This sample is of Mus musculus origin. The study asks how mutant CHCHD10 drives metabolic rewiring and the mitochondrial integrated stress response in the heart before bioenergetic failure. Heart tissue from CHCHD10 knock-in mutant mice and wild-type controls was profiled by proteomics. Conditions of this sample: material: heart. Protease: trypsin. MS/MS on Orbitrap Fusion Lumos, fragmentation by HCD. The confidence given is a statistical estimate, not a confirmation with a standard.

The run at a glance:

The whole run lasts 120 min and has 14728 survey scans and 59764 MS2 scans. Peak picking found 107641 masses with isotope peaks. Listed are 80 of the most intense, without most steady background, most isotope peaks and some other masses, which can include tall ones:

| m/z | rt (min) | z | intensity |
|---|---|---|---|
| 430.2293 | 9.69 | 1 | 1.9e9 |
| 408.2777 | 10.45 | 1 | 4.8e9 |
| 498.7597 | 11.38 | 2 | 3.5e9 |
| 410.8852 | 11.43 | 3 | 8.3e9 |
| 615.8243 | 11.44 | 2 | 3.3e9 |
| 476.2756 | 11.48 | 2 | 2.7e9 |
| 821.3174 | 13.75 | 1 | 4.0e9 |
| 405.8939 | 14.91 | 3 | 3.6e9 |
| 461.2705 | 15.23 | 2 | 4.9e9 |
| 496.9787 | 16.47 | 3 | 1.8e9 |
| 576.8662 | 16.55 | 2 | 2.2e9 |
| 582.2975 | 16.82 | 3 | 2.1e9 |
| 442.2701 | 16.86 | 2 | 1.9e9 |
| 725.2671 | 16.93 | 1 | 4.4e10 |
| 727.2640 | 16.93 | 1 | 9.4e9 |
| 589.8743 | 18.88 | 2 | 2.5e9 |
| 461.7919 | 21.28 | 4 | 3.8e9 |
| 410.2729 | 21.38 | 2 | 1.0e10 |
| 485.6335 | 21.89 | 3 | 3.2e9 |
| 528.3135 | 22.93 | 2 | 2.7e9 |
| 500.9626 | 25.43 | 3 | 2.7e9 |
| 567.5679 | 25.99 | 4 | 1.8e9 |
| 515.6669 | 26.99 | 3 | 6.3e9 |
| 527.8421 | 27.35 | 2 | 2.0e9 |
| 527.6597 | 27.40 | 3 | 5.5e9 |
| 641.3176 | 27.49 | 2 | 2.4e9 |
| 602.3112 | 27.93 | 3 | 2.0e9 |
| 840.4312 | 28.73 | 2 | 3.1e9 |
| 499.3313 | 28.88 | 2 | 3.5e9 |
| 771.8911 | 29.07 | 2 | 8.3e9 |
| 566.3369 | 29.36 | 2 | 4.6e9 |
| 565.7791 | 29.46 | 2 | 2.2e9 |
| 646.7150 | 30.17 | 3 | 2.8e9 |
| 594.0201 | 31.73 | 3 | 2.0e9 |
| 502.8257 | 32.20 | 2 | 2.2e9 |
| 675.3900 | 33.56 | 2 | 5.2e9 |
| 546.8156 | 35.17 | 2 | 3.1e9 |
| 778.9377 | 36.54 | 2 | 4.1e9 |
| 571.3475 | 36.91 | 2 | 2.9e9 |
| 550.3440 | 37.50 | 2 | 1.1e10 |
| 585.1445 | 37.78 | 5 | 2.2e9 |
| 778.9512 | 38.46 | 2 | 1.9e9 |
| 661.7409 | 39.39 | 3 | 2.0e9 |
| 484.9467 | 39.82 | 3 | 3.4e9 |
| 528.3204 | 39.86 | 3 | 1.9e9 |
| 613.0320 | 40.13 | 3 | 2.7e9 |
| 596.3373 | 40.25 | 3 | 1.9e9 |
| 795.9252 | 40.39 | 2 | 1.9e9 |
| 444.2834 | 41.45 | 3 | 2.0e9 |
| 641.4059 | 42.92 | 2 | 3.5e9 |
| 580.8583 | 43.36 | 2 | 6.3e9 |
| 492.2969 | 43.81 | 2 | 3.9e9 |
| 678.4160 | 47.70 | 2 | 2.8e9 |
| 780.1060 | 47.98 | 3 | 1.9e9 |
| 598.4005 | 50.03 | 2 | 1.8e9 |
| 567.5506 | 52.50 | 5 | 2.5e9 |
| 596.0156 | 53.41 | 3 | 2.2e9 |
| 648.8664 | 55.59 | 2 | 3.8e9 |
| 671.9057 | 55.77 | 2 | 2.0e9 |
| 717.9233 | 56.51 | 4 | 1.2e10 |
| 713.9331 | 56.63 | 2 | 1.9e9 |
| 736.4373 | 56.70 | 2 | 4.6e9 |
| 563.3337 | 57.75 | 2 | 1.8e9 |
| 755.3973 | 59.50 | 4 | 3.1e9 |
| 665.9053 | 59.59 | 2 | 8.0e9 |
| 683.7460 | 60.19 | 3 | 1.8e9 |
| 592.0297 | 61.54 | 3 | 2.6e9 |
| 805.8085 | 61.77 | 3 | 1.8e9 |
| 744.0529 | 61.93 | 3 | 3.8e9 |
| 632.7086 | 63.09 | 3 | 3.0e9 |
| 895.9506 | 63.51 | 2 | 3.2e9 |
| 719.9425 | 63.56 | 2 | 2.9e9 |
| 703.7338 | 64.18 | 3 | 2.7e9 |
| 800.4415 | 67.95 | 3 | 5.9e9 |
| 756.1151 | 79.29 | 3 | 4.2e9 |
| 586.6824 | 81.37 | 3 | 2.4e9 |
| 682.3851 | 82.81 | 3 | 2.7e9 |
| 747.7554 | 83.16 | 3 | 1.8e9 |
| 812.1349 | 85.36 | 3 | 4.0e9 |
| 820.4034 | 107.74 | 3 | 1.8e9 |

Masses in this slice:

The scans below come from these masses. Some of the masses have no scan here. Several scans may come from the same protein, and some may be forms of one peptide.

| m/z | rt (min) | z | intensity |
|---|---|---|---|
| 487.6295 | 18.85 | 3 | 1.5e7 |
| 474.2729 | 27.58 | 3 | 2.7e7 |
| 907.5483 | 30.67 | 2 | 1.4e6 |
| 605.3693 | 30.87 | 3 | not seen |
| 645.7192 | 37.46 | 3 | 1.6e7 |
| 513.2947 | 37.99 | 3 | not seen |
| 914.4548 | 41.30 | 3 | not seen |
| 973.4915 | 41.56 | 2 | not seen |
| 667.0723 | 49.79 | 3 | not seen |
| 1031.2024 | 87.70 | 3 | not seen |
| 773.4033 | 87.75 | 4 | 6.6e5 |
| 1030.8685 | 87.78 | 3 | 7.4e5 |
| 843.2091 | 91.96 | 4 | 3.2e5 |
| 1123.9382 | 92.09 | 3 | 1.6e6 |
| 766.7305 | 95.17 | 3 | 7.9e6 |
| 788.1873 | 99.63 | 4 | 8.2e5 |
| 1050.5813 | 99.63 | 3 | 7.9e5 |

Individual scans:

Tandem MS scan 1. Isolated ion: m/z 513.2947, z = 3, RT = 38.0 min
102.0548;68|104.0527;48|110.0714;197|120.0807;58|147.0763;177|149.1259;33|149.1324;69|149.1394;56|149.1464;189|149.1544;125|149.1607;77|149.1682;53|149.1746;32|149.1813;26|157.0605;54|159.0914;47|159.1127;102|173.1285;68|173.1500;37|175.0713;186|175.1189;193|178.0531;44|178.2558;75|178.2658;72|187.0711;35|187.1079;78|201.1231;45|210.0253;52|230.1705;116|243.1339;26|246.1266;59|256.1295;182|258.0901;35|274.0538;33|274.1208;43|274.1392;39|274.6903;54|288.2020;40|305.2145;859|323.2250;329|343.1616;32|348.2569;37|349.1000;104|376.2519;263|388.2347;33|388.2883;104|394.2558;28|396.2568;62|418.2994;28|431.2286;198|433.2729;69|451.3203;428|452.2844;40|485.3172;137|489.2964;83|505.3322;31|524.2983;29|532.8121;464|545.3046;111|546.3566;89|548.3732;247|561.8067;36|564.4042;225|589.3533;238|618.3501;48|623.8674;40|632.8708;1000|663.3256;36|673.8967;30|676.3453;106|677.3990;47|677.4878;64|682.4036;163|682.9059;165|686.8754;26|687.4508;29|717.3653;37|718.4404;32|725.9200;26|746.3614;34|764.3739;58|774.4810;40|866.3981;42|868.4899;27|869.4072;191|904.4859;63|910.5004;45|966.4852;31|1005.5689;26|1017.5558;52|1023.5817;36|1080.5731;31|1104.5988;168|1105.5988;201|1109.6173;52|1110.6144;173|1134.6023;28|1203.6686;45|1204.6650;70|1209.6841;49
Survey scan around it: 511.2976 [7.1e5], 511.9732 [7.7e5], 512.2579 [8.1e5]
Labelled peaks:
451.32 y1
548.37 y2
274.69 y2++
396.26 y4++
489.30 y5++
532.81 y6++
589.35 y7++
632.87 y8++
682.40 y9++
725.92 y10++
175.07 b2
274.14 b3
687.45 y3-NH3
774.48 y4-NH3
524.30 y6-NH3++
623.87 y8-H2O++
673.90 y9-NH3++
157.06 b2-H2O
256.13 b3-H2O
343.16 b4-H2O
147.08 a2
159.09 immonium W
305.21 whole tag
682.91 y9++ M+1
Best hit: SSVSLSWSRPK[TMTpro]
Estimated probability: 0.99
Other contenders: nothing close

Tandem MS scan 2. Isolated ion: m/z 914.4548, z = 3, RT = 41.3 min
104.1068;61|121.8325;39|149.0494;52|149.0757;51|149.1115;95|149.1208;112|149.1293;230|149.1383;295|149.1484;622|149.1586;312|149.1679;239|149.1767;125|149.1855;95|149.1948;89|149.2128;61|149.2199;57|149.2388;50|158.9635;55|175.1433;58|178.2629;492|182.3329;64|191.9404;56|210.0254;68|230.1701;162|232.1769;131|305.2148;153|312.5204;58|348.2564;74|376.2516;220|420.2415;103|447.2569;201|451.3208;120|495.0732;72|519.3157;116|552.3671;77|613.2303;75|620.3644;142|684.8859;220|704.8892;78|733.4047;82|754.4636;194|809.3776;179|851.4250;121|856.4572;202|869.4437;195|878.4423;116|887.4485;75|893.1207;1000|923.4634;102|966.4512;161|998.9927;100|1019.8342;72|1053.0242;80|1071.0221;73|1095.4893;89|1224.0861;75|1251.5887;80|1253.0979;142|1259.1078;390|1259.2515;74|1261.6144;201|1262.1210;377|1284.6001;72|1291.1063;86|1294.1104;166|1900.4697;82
Labelled peaks:
451.32 y1
552.37 y2
754.46 y4
620.36 y8++
684.89 y9++
856.46 y12++
376.25 b1
1095.49 b16++
851.43 b5-CH4SO
966.45 b6-CH4SO
348.26 a1
893.12 precursor-CH4SO+++
305.21 whole tag
Best hit: [TMTpro]-AM[Oxidation]NYDDEVDETREVTTTK[TMTpro]
Estimated probability: 0.90
Other contenders: nothing close

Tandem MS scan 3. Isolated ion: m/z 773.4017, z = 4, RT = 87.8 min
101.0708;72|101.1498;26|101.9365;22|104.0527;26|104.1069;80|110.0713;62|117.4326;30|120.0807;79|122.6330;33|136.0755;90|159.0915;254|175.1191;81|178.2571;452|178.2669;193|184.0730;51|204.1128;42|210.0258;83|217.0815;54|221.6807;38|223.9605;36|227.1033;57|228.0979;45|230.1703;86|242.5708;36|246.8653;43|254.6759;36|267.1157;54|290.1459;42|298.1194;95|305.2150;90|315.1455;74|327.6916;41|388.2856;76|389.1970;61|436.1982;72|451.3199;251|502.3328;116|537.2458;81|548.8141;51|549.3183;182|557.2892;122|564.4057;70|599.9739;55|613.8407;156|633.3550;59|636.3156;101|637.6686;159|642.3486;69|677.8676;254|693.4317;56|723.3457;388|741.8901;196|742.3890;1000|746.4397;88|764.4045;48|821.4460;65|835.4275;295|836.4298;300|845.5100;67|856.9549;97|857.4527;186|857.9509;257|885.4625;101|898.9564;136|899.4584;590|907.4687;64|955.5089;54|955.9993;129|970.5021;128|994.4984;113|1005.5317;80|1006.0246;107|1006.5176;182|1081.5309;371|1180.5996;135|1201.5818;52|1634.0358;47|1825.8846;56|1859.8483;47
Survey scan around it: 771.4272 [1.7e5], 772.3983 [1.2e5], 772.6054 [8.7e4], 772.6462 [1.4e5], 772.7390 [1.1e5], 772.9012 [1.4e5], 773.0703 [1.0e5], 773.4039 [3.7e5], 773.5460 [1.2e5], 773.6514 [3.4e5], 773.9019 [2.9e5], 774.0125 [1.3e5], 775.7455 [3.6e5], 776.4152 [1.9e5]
Labelled peaks:
175.12 y1
436.20 y3
537.25 y4
636.32 y5
723.35 y6
836.43 y7
907.47 y8
994.50 y9
1081.53 y10
1180.60 y11
549.32 b4++
613.84 b5++
642.35 b6++
677.87 b7++
742.39 b8++
835.43 b9++
899.46 b10++
956.00 b11++
1005.53 b12++
315.15 WQ internal
101.07 immonium Q
159.09 immonium W
305.22 whole tag
1006.02 b12++ M+1
1006.52 b12++ M+2
Best hit: [TMTpro]-C[Carbamidomethyl]EAK[TMTpro]EGAEWQLVSSAISVTTC[Carbamidomethyl]R
Estimated probability: 0.99
Other contenders: nothing close

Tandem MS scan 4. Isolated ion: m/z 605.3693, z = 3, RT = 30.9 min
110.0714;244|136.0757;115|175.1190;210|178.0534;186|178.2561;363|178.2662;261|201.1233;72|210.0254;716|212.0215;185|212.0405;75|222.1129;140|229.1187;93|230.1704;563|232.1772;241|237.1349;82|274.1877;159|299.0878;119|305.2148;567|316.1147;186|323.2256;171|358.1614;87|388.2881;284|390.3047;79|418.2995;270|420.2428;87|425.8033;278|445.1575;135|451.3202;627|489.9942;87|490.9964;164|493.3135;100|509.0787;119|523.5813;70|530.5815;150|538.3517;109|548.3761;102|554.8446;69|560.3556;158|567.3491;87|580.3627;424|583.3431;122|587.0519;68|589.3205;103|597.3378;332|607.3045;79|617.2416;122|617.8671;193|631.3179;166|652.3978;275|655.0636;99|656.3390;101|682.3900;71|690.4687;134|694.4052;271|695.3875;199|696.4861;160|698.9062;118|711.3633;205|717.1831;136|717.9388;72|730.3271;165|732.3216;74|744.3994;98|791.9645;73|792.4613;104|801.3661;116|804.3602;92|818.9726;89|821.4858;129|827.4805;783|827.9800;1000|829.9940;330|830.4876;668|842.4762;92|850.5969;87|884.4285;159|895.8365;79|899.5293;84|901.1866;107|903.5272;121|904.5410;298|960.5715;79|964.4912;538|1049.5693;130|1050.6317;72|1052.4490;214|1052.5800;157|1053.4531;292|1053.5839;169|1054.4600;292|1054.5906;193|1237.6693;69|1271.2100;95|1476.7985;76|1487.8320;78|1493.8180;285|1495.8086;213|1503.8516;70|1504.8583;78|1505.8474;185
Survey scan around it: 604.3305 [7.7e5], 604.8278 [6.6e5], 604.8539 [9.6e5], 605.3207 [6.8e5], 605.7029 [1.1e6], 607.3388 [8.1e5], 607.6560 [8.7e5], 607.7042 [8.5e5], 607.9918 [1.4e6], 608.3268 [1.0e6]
Labelled peaks:
451.32 y1
580.36 y2
695.39 y3
964.49 y6
698.91 y7++
418.30 b1
850.60 b2
425.80 b2++
560.36 b5++
617.87 b6++
682.39 b7++
390.30 a1
305.21 whole tag
Best hit: [TMTpro]-IK[TMTpro]PGDDEK[TMTpro]
Estimated probability: 0.95
Other contenders: nothing close

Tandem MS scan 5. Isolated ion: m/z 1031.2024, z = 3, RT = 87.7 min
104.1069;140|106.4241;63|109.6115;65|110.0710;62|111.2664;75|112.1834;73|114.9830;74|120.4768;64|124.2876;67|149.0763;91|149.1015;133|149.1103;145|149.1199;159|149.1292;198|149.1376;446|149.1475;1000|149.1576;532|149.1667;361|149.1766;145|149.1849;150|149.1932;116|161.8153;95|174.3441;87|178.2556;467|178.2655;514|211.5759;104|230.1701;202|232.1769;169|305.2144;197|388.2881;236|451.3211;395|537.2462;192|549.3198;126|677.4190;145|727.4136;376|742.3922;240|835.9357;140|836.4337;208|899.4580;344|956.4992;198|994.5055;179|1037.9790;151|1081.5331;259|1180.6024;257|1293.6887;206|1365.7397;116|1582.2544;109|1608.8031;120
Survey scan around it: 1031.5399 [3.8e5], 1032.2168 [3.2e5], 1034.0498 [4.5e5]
Labelled peaks:
537.25 y4
836.43 y7
994.51 y9
1081.53 y10
1180.60 y11
1293.69 y12
549.32 b4++
742.39 b8++
899.46 b10++
305.21 whole tag
Best hit: [TMTpro]-C[Carbamidomethyl]EAK[TMTpro]EGAEWQLVSSAISVTTC[Carbamidomethyl]R with an M+1 precursor
Estimated probability: 0.85
Other contenders: nothing close

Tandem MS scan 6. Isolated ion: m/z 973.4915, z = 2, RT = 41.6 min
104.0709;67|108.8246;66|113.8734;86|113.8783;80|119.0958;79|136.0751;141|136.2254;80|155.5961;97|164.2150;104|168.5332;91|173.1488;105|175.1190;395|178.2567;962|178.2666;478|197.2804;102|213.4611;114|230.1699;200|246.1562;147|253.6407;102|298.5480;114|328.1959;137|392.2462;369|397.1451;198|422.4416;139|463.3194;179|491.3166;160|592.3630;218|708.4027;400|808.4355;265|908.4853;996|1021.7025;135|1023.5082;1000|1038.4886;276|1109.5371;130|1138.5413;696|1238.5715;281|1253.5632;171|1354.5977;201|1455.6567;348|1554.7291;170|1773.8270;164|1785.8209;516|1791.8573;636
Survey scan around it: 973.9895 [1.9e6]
Labelled peaks:
175.12 y1
246.16 y2
708.40 y6
908.49 y8
1023.51 y9
1138.54 y10
1253.56 y11
1354.60 y12
1455.66 y13
1554.73 y14
392.25 b1
491.32 b2
592.36 b3
808.44 b5
1038.49 b7
1109.54 b8
1238.57 b9
328.20 y3-NH3
463.32 a2
136.08 immonium Y
Best hit: [TMTpro]-SVTTDDDAEYTVVAR
Estimated probability: 0.99
Other contenders: nothing close

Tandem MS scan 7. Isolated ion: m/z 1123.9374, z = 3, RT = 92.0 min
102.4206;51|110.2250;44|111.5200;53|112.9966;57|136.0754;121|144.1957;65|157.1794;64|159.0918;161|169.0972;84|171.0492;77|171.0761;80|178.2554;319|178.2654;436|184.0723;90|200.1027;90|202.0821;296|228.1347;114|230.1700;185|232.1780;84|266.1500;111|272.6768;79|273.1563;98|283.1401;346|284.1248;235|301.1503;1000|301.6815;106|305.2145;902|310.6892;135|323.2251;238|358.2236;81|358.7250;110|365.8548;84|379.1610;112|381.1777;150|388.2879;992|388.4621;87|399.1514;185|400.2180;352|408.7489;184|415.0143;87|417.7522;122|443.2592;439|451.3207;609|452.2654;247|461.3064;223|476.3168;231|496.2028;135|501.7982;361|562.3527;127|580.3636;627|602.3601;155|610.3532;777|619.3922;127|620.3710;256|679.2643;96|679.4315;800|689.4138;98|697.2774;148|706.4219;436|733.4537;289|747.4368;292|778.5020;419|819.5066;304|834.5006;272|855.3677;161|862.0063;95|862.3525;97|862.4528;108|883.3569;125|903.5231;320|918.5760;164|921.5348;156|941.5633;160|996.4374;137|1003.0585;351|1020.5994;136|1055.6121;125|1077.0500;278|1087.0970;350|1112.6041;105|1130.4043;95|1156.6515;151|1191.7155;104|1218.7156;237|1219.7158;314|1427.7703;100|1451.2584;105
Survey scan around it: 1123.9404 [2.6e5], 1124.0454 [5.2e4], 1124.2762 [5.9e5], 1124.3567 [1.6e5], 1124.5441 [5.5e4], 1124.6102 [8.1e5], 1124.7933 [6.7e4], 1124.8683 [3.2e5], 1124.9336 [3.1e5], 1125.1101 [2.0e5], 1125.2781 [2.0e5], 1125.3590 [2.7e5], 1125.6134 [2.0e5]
Labelled peaks:
451.32 y1
580.36 y2
679.43 y3
778.50 y4
941.56 y5
1055.61 y6
1156.65 y7
202.08 b2
301.15 b3
400.22 b4
1218.72 b8
562.35 y2-H2O
184.07 b2-H2O
283.14 b3-H2O
284.12 b3-NH3
273.16 a3
266.15 PPA internal
379.16 TNY internal
381.18 PPAD internal
399.15 PADD internal
496.20 PPADD internal
706.42 SWK[TMTpro] internal
819.51 ISWK[TMTpro] internal
136.08 immonium Y
159.09 immonium W
305.21 whole tag
1219.72 b8 M+1
Best hit: NSVVISWK[TMTpro]PPADDGGSWITNYVVEK[TMTpro]
Estimated probability: 0.90
Other contenders: nothing close

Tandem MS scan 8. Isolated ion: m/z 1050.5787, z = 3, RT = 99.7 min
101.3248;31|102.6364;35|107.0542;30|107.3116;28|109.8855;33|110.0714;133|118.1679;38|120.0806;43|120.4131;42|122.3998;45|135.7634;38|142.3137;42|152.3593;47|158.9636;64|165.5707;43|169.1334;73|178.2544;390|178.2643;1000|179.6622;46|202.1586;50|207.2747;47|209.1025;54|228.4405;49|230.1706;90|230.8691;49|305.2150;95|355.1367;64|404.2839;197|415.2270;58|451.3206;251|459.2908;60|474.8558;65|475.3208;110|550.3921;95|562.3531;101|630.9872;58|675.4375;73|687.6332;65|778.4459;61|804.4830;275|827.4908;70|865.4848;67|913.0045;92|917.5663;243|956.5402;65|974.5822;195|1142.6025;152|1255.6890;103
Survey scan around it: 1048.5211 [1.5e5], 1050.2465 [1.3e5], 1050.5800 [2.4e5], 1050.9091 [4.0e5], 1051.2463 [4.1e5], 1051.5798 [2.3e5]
Labelled peaks:
451.32 y1
550.39 y2
827.49 y5
956.54 y6
1142.60 y8
1255.69 y9
404.28 b1
475.32 b2
562.35 b3
675.44 b4
804.48 b5
917.57 b6
974.58 b7
209.10 HA internal
110.07 immonium H
305.22 whole tag
Best hit: [TMTpro]-VASIEIGPVSGQIMHAIGEEGGYVK[TMTpro]
Estimated probability: 0.99
Other contenders: nothing close

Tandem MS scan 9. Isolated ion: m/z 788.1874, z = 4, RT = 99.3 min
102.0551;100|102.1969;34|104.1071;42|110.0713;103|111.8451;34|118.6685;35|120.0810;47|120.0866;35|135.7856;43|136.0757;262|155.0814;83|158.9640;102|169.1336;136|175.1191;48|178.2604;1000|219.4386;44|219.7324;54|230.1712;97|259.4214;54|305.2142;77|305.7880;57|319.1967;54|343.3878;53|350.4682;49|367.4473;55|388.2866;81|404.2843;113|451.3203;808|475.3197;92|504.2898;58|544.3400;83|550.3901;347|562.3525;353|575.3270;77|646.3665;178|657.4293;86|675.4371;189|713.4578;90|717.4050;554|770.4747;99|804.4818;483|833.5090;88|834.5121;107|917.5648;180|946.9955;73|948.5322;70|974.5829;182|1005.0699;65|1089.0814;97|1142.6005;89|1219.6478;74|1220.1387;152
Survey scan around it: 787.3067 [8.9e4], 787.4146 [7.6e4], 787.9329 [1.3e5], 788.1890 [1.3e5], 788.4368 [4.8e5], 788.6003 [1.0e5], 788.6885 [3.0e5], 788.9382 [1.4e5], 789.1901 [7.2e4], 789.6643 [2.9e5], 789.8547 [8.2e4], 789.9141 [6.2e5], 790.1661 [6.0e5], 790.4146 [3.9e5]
The same neutral mass as scan 8, at another charge and at about the same time. Recurring here: that scan's b3, b4, b5, b6, b7, y1, y2 and y8.
Labelled peaks:
451.32 y1
550.39 y2
713.46 y3
770.47 y4
1142.60 y8
947.00 y15++
404.28 b1
475.32 b2
562.35 b3
675.44 b4
804.48 b5
917.56 b6
974.58 b7
544.34 b3-H2O
657.43 b4-H2O
1089.08 b19-NH3++
155.08 GP internal
102.06 immonium E
110.07 immonium H
136.08 immonium Y
305.21 whole tag
Best hit: [TMTpro]-VASIEIGPVSGQIMHAIGEEGGYVK[TMTpro]
Estimated probability: 0.99
Other contenders: nothing close

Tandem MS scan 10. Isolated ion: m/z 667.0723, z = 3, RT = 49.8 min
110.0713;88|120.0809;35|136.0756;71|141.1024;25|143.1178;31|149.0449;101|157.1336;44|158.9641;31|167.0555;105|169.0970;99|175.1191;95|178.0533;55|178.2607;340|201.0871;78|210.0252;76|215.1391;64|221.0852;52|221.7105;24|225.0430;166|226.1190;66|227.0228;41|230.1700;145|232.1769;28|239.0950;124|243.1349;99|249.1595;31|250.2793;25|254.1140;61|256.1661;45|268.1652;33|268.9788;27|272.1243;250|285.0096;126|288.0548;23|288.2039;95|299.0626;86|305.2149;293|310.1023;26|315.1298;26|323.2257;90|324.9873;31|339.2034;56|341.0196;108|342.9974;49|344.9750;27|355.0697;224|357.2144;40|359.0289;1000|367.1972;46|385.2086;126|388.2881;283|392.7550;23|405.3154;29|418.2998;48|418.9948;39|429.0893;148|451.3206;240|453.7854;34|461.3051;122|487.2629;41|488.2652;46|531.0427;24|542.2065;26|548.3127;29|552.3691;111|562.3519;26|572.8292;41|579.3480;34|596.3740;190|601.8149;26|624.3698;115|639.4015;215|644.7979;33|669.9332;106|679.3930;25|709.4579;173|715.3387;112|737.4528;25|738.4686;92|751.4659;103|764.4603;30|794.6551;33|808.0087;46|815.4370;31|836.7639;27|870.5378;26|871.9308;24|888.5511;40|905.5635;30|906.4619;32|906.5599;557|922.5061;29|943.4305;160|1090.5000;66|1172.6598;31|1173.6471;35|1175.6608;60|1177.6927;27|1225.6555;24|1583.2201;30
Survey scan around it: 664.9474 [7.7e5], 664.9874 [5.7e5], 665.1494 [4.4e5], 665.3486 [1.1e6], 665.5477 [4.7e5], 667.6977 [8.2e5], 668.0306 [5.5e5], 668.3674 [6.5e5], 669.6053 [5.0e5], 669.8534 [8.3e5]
Labelled peaks:
451.32 y1
552.37 y2
639.40 y3
738.47 y4
906.56 y6
453.79 y6++
669.93 y7++
751.47 y8++
808.01 y9++
201.09 b2
272.12 b3
385.21 b4
888.55 y6-H2O
254.11 b3-H2O
367.20 b4-H2O
357.21 a4
256.17 AAI internal
268.17 PAV internal
709.46 LYK[TMTpro] internal
764.46 YK[TMTpro]PA internal
136.08 immonium Y
305.21 whole tag
Best hit: EAAILYK[TMTpro]PAVSTK[TMTpro]
Estimated probability: 0.99
Other contenders: nothing close

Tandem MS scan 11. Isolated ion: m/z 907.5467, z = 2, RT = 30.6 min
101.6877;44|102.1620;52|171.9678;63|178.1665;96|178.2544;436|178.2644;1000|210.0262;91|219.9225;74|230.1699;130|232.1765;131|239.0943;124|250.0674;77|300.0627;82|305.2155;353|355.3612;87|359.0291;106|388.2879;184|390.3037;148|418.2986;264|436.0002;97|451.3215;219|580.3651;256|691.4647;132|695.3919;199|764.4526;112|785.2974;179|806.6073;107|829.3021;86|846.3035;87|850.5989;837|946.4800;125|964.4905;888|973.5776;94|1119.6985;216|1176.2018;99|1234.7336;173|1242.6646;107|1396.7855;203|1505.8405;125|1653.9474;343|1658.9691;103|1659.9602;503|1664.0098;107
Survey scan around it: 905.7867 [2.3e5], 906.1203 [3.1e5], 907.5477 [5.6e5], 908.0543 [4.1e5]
The same neutral mass as scan 4, in a different charge state and at about the same time. The peaks in common include scan 4's b1, b2, y1, y2, y3 and y6.
Labelled peaks:
451.32 y1
580.37 y2
695.39 y3
964.49 y6
1396.79 y7
418.30 b1
850.60 b2
1119.70 b5
1234.73 b6
946.48 y6-H2O
390.30 a1
305.22 whole tag
Best hit: [TMTpro]-IK[TMTpro]PGDDEK[TMTpro]
Estimated probability: 0.99
Other contenders: nothing close

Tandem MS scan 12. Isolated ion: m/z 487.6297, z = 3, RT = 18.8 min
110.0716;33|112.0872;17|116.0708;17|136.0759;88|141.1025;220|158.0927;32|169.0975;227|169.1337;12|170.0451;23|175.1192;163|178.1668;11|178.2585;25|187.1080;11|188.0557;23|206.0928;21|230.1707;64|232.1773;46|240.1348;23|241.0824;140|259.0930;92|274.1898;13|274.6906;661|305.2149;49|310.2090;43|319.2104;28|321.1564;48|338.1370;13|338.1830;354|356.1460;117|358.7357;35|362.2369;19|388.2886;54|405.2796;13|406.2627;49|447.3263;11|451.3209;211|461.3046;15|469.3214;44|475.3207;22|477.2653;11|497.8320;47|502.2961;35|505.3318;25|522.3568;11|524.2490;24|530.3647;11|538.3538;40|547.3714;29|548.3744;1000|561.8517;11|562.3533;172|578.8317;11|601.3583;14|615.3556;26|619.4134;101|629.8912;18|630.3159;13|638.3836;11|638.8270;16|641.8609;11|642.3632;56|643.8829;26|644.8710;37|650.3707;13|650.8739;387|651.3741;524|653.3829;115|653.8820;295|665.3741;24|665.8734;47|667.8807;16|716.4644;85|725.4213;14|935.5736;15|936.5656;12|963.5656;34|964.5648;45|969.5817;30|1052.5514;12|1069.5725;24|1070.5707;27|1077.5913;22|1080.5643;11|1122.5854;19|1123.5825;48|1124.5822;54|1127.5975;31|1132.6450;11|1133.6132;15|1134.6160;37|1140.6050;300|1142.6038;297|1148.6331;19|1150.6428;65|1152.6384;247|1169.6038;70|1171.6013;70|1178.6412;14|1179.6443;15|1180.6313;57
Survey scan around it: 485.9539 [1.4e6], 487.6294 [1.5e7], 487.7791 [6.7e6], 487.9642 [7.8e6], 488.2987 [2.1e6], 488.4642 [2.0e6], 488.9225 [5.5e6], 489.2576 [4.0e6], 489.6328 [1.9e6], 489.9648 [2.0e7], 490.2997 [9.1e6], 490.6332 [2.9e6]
Labelled peaks:
175.12 y1
338.18 y2
524.25 y4
406.26 b1
505.33 b2
469.32 b3++
497.83 b4++
562.35 b5++
643.88 b6++
158.09 y1-NH3
321.16 y2-NH3
112.09 immonium R-NH3
136.08 immonium Y
305.21 whole tag
Best hit: [TMTpro]-TVK[TMTpro]GEYR
Estimated probability: 0.90
Other contenders: nothing close

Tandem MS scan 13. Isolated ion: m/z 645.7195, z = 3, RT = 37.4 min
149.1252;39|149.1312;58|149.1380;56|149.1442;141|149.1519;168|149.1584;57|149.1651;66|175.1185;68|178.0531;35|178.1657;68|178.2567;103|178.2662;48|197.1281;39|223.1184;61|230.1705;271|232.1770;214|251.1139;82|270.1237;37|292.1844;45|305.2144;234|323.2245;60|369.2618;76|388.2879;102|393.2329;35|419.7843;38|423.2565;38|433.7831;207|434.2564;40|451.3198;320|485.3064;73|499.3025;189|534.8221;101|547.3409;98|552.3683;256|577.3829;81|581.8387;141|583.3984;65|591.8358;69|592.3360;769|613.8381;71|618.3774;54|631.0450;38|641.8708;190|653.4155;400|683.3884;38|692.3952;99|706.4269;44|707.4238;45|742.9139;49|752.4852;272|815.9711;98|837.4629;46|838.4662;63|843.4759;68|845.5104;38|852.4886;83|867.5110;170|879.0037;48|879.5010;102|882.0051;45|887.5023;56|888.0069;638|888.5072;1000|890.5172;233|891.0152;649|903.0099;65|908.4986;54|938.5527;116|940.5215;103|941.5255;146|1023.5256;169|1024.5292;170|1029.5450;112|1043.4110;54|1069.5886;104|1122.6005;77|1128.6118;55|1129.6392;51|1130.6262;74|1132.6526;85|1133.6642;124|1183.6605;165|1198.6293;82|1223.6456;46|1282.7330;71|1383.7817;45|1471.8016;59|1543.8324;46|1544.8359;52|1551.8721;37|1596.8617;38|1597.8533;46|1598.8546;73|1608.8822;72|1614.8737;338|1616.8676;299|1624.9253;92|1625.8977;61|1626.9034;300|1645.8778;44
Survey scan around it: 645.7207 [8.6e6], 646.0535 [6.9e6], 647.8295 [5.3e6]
Labelled peaks:
451.32 y1
552.37 y2
653.42 y3
752.49 y4
867.51 y5
434.26 y5++
938.55 y6
1069.59 y7
1198.63 y8
369.26 b1++
433.78 b2++
499.30 b3++
534.82 b4++
1183.66 b5
592.34 b5++
1282.73 b6
641.87 b6++
1383.78 b7
692.40 b7++
742.91 b8++
683.39 b7-H2O++
305.21 whole tag
Best hit: [TMTpro]-K[TMTpro]EMADVTTK[TMTpro]
Estimated probability: 0.99
Other contenders: nothing close

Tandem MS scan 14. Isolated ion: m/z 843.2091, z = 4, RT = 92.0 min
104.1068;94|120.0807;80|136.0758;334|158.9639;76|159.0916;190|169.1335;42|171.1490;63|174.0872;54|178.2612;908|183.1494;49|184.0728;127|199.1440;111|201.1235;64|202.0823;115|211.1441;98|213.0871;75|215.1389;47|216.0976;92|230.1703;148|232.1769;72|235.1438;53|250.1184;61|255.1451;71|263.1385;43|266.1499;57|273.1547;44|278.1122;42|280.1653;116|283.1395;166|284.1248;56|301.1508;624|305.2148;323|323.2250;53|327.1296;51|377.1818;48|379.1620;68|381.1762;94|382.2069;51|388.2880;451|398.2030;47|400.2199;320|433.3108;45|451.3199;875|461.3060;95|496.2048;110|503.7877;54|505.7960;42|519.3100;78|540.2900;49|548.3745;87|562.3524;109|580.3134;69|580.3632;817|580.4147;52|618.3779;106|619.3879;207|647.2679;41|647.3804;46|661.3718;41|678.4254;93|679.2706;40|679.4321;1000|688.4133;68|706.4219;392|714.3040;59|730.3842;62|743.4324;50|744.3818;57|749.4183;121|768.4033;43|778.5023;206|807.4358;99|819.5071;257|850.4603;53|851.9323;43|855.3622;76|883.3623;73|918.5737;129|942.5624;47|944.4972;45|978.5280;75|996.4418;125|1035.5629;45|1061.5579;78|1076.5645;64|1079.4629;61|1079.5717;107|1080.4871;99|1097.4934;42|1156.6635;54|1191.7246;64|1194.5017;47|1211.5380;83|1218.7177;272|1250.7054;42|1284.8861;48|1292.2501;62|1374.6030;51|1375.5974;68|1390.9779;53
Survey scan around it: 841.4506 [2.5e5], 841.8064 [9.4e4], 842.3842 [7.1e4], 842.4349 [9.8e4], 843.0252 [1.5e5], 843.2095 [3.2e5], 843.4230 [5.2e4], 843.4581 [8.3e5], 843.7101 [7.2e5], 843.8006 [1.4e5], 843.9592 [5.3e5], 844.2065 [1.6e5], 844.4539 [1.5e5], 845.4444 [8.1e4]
The same neutral mass as scan 7, in a different charge state and at about the same time. Recurring here: scan 7's b3, b4, b8, y1, y2, y3, y4 and y7.
Labelled peaks:
451.32 y1
580.36 y2
679.43 y3
778.50 y4
1156.66 y7
202.08 b2
301.15 b3
400.22 b4
1218.72 b8
433.31 y1-H2O
562.35 y2-H2O
184.07 b2-H2O
283.14 b3-H2O
284.12 b3-NH3
382.21 b4-H2O
768.40 b7-H2O
174.09 a2
273.15 a3
171.15 VV-CO internal
199.14 VV internal
201.12 IS internal
215.14 IT internal
216.10 TN internal
235.14 YV-CO internal
250.12 NY-CO internal
263.14 YV internal
266.15 PPA internal
278.11 NY internal
377.18 NYV internal
379.16 TNY internal
381.18 PPAD internal
496.20 PPADD internal
619.39 WK[TMTpro] internal
688.41 SWK[TMTpro]-H2O internal
706.42 SWK[TMTpro] internal
819.51 ISWK[TMTpro] internal
136.08 immonium Y
159.09 immonium W
305.21 whole tag
Best hit: NSVVISWK[TMTpro]PPADDGGSWITNYVVEK[TMTpro]
Estimated probability: 0.90
Other contenders: nothing close

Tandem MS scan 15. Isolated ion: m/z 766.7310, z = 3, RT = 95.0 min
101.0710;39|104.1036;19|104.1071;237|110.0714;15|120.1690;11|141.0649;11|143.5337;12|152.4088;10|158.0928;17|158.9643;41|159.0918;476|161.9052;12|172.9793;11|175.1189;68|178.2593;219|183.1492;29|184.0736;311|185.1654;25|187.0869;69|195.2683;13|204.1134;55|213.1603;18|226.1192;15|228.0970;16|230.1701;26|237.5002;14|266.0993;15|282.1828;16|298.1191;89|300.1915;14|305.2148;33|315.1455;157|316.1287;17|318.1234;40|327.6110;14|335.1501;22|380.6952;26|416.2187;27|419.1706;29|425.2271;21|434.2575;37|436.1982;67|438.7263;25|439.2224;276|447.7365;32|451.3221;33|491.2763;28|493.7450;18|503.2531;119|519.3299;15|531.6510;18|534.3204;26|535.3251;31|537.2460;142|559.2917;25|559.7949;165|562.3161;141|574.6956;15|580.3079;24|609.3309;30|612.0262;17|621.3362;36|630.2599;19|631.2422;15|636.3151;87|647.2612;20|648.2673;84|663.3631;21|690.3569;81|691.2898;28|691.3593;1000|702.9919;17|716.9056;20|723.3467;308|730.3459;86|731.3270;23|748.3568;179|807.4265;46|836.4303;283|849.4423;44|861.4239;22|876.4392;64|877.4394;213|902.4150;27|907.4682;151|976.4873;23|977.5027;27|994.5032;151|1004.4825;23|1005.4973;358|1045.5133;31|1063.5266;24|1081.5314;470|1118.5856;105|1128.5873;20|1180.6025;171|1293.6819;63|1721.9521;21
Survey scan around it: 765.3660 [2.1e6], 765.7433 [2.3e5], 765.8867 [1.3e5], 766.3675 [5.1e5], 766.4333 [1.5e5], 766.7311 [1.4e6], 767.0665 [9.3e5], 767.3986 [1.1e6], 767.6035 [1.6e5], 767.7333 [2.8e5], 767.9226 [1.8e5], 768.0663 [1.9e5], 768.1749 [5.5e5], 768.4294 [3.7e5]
Relative to scan 3, this peptide measures about 792.41 Da lighter. Recurring here: scan 3's y4, y5, y6, y7, y8, y9, y10 and y11.
Labelled peaks:
175.12 y1
335.15 y2
436.20 y3
537.25 y4
636.32 y5
723.35 y6
836.43 y7
907.47 y8
994.50 y9
1081.53 y10
1180.60 y11
1293.68 y12
434.26 b1
491.28 b2
562.32 b3
691.36 b4
877.44 b5
1005.50 b6
1118.59 b7
158.09 y1-NH3
318.12 y2-NH3
419.17 y3-NH3
976.49 y9-H2O
1063.53 y10-H2O
534.32 a3
663.36 a4
849.44 a5
977.50 a6
185.17 LV-CO internal
213.16 LV internal
282.18 LVS-H2O internal
298.12 EW-H2O internal
300.19 LVS internal
315.15 WQ internal
316.13 EW internal
101.07 immonium Q
159.09 immonium W
305.21 whole tag
Best hit: [TMTpro]-EGAEWQLVSSAISVTTC[Carbamidomethyl]R
Estimated probability: 0.99
Other contenders: nothing close

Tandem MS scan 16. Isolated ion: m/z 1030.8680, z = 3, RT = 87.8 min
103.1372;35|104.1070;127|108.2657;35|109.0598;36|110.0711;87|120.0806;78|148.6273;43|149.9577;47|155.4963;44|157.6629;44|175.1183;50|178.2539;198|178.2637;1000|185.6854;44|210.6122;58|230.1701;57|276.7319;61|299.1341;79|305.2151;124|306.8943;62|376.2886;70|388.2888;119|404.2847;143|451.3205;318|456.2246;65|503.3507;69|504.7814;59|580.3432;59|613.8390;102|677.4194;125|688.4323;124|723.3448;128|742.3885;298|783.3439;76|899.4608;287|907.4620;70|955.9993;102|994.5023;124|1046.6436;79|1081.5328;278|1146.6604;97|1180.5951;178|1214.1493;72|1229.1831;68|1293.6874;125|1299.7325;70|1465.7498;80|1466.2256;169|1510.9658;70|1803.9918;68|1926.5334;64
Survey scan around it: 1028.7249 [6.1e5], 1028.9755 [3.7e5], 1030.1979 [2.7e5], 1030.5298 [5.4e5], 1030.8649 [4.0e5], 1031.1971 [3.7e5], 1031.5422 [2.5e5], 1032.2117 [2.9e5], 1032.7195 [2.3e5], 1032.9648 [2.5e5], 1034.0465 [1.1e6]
The same neutral mass as scan 3, at another charge and at about the same time. Recurring here: that scan's b10++, b11++, y1, y6, y8, y9, y10 and y11.
Labelled peaks:
175.12 y1
723.34 y6
907.46 y8
994.50 y9
1081.53 y10
1180.60 y11
1293.69 y12
613.84 b5++
742.39 b8++
899.46 b10++
956.00 b11++
1465.75 b8-H2O
305.22 whole tag
Best hit: [TMTpro]-C[Carbamidomethyl]EAK[TMTpro]EGAEWQLVSSAISVTTC[Carbamidomethyl]R
Estimated probability: 0.90
Other contenders: nothing close

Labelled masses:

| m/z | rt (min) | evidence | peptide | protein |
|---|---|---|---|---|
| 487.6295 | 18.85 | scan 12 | [TMTpro]-TVK[TMTpro]GEYR | Ttn |
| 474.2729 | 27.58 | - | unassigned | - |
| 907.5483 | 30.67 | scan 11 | [TMTpro]-IK[TMTpro]PGDDEK[TMTpro] | Ttn |
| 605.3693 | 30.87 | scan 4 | [TMTpro]-IK[TMTpro]PGDDEK[TMTpro] | Ttn |
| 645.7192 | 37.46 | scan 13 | [TMTpro]-K[TMTpro]EMADVTTK[TMTpro] | Ttn |
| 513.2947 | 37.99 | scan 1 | SSVSLSWSRPK[TMTpro] | Ttn |
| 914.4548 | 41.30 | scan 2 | [TMTpro]-AM[Oxidation]NYDDEVDETREVTTTK[TMTpro] | Ttn |
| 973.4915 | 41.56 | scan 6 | [TMTpro]-SVTTDDDAEYTVVAR | Ttn |
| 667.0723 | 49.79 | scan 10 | EAAILYK[TMTpro]PAVSTK[TMTpro] | Ttn |
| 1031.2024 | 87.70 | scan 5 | [TMTpro]-C[Carbamidomethyl]EAK[TMTpro]EGAEWQLVSSAISVTTC[Carbamidomethyl]R with an M+1 precursor | Ttn |
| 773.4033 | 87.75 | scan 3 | [TMTpro]-C[Carbamidomethyl]EAK[TMTpro]EGAEWQLVSSAISVTTC[Carbamidomethyl]R | Ttn |
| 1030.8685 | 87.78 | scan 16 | [TMTpro]-C[Carbamidomethyl]EAK[TMTpro]EGAEWQLVSSAISVTTC[Carbamidomethyl]R | Ttn |
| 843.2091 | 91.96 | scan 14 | NSVVISWK[TMTpro]PPADDGGSWITNYVVEK[TMTpro] | Ttn |
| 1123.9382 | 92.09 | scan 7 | NSVVISWK[TMTpro]PPADDGGSWITNYVVEK[TMTpro] | Ttn |
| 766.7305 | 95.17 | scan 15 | [TMTpro]-EGAEWQLVSSAISVTTC[Carbamidomethyl]R | Ttn |
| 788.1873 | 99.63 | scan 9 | [TMTpro]-VASIEIGPVSGQIMHAIGEEGGYVK[TMTpro] | Ttn |
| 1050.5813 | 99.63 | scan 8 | [TMTpro]-VASIEIGPVSGQIMHAIGEEGGYVK[TMTpro] | Ttn |

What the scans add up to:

- Scans 1, 2, 3, 4, 5, 6, 7, 8, 9, 10, 11, 12, 13, 14, 15 and 16: 11 peptides of Titin (Ttn, A2ASS6). These scans cover residues 32133-32143, 32326-32334, 32527-32573, 33010-33027, 33351-33375, 33518-33525, 33542-33556 and 33725-33744 of its 35213 residues.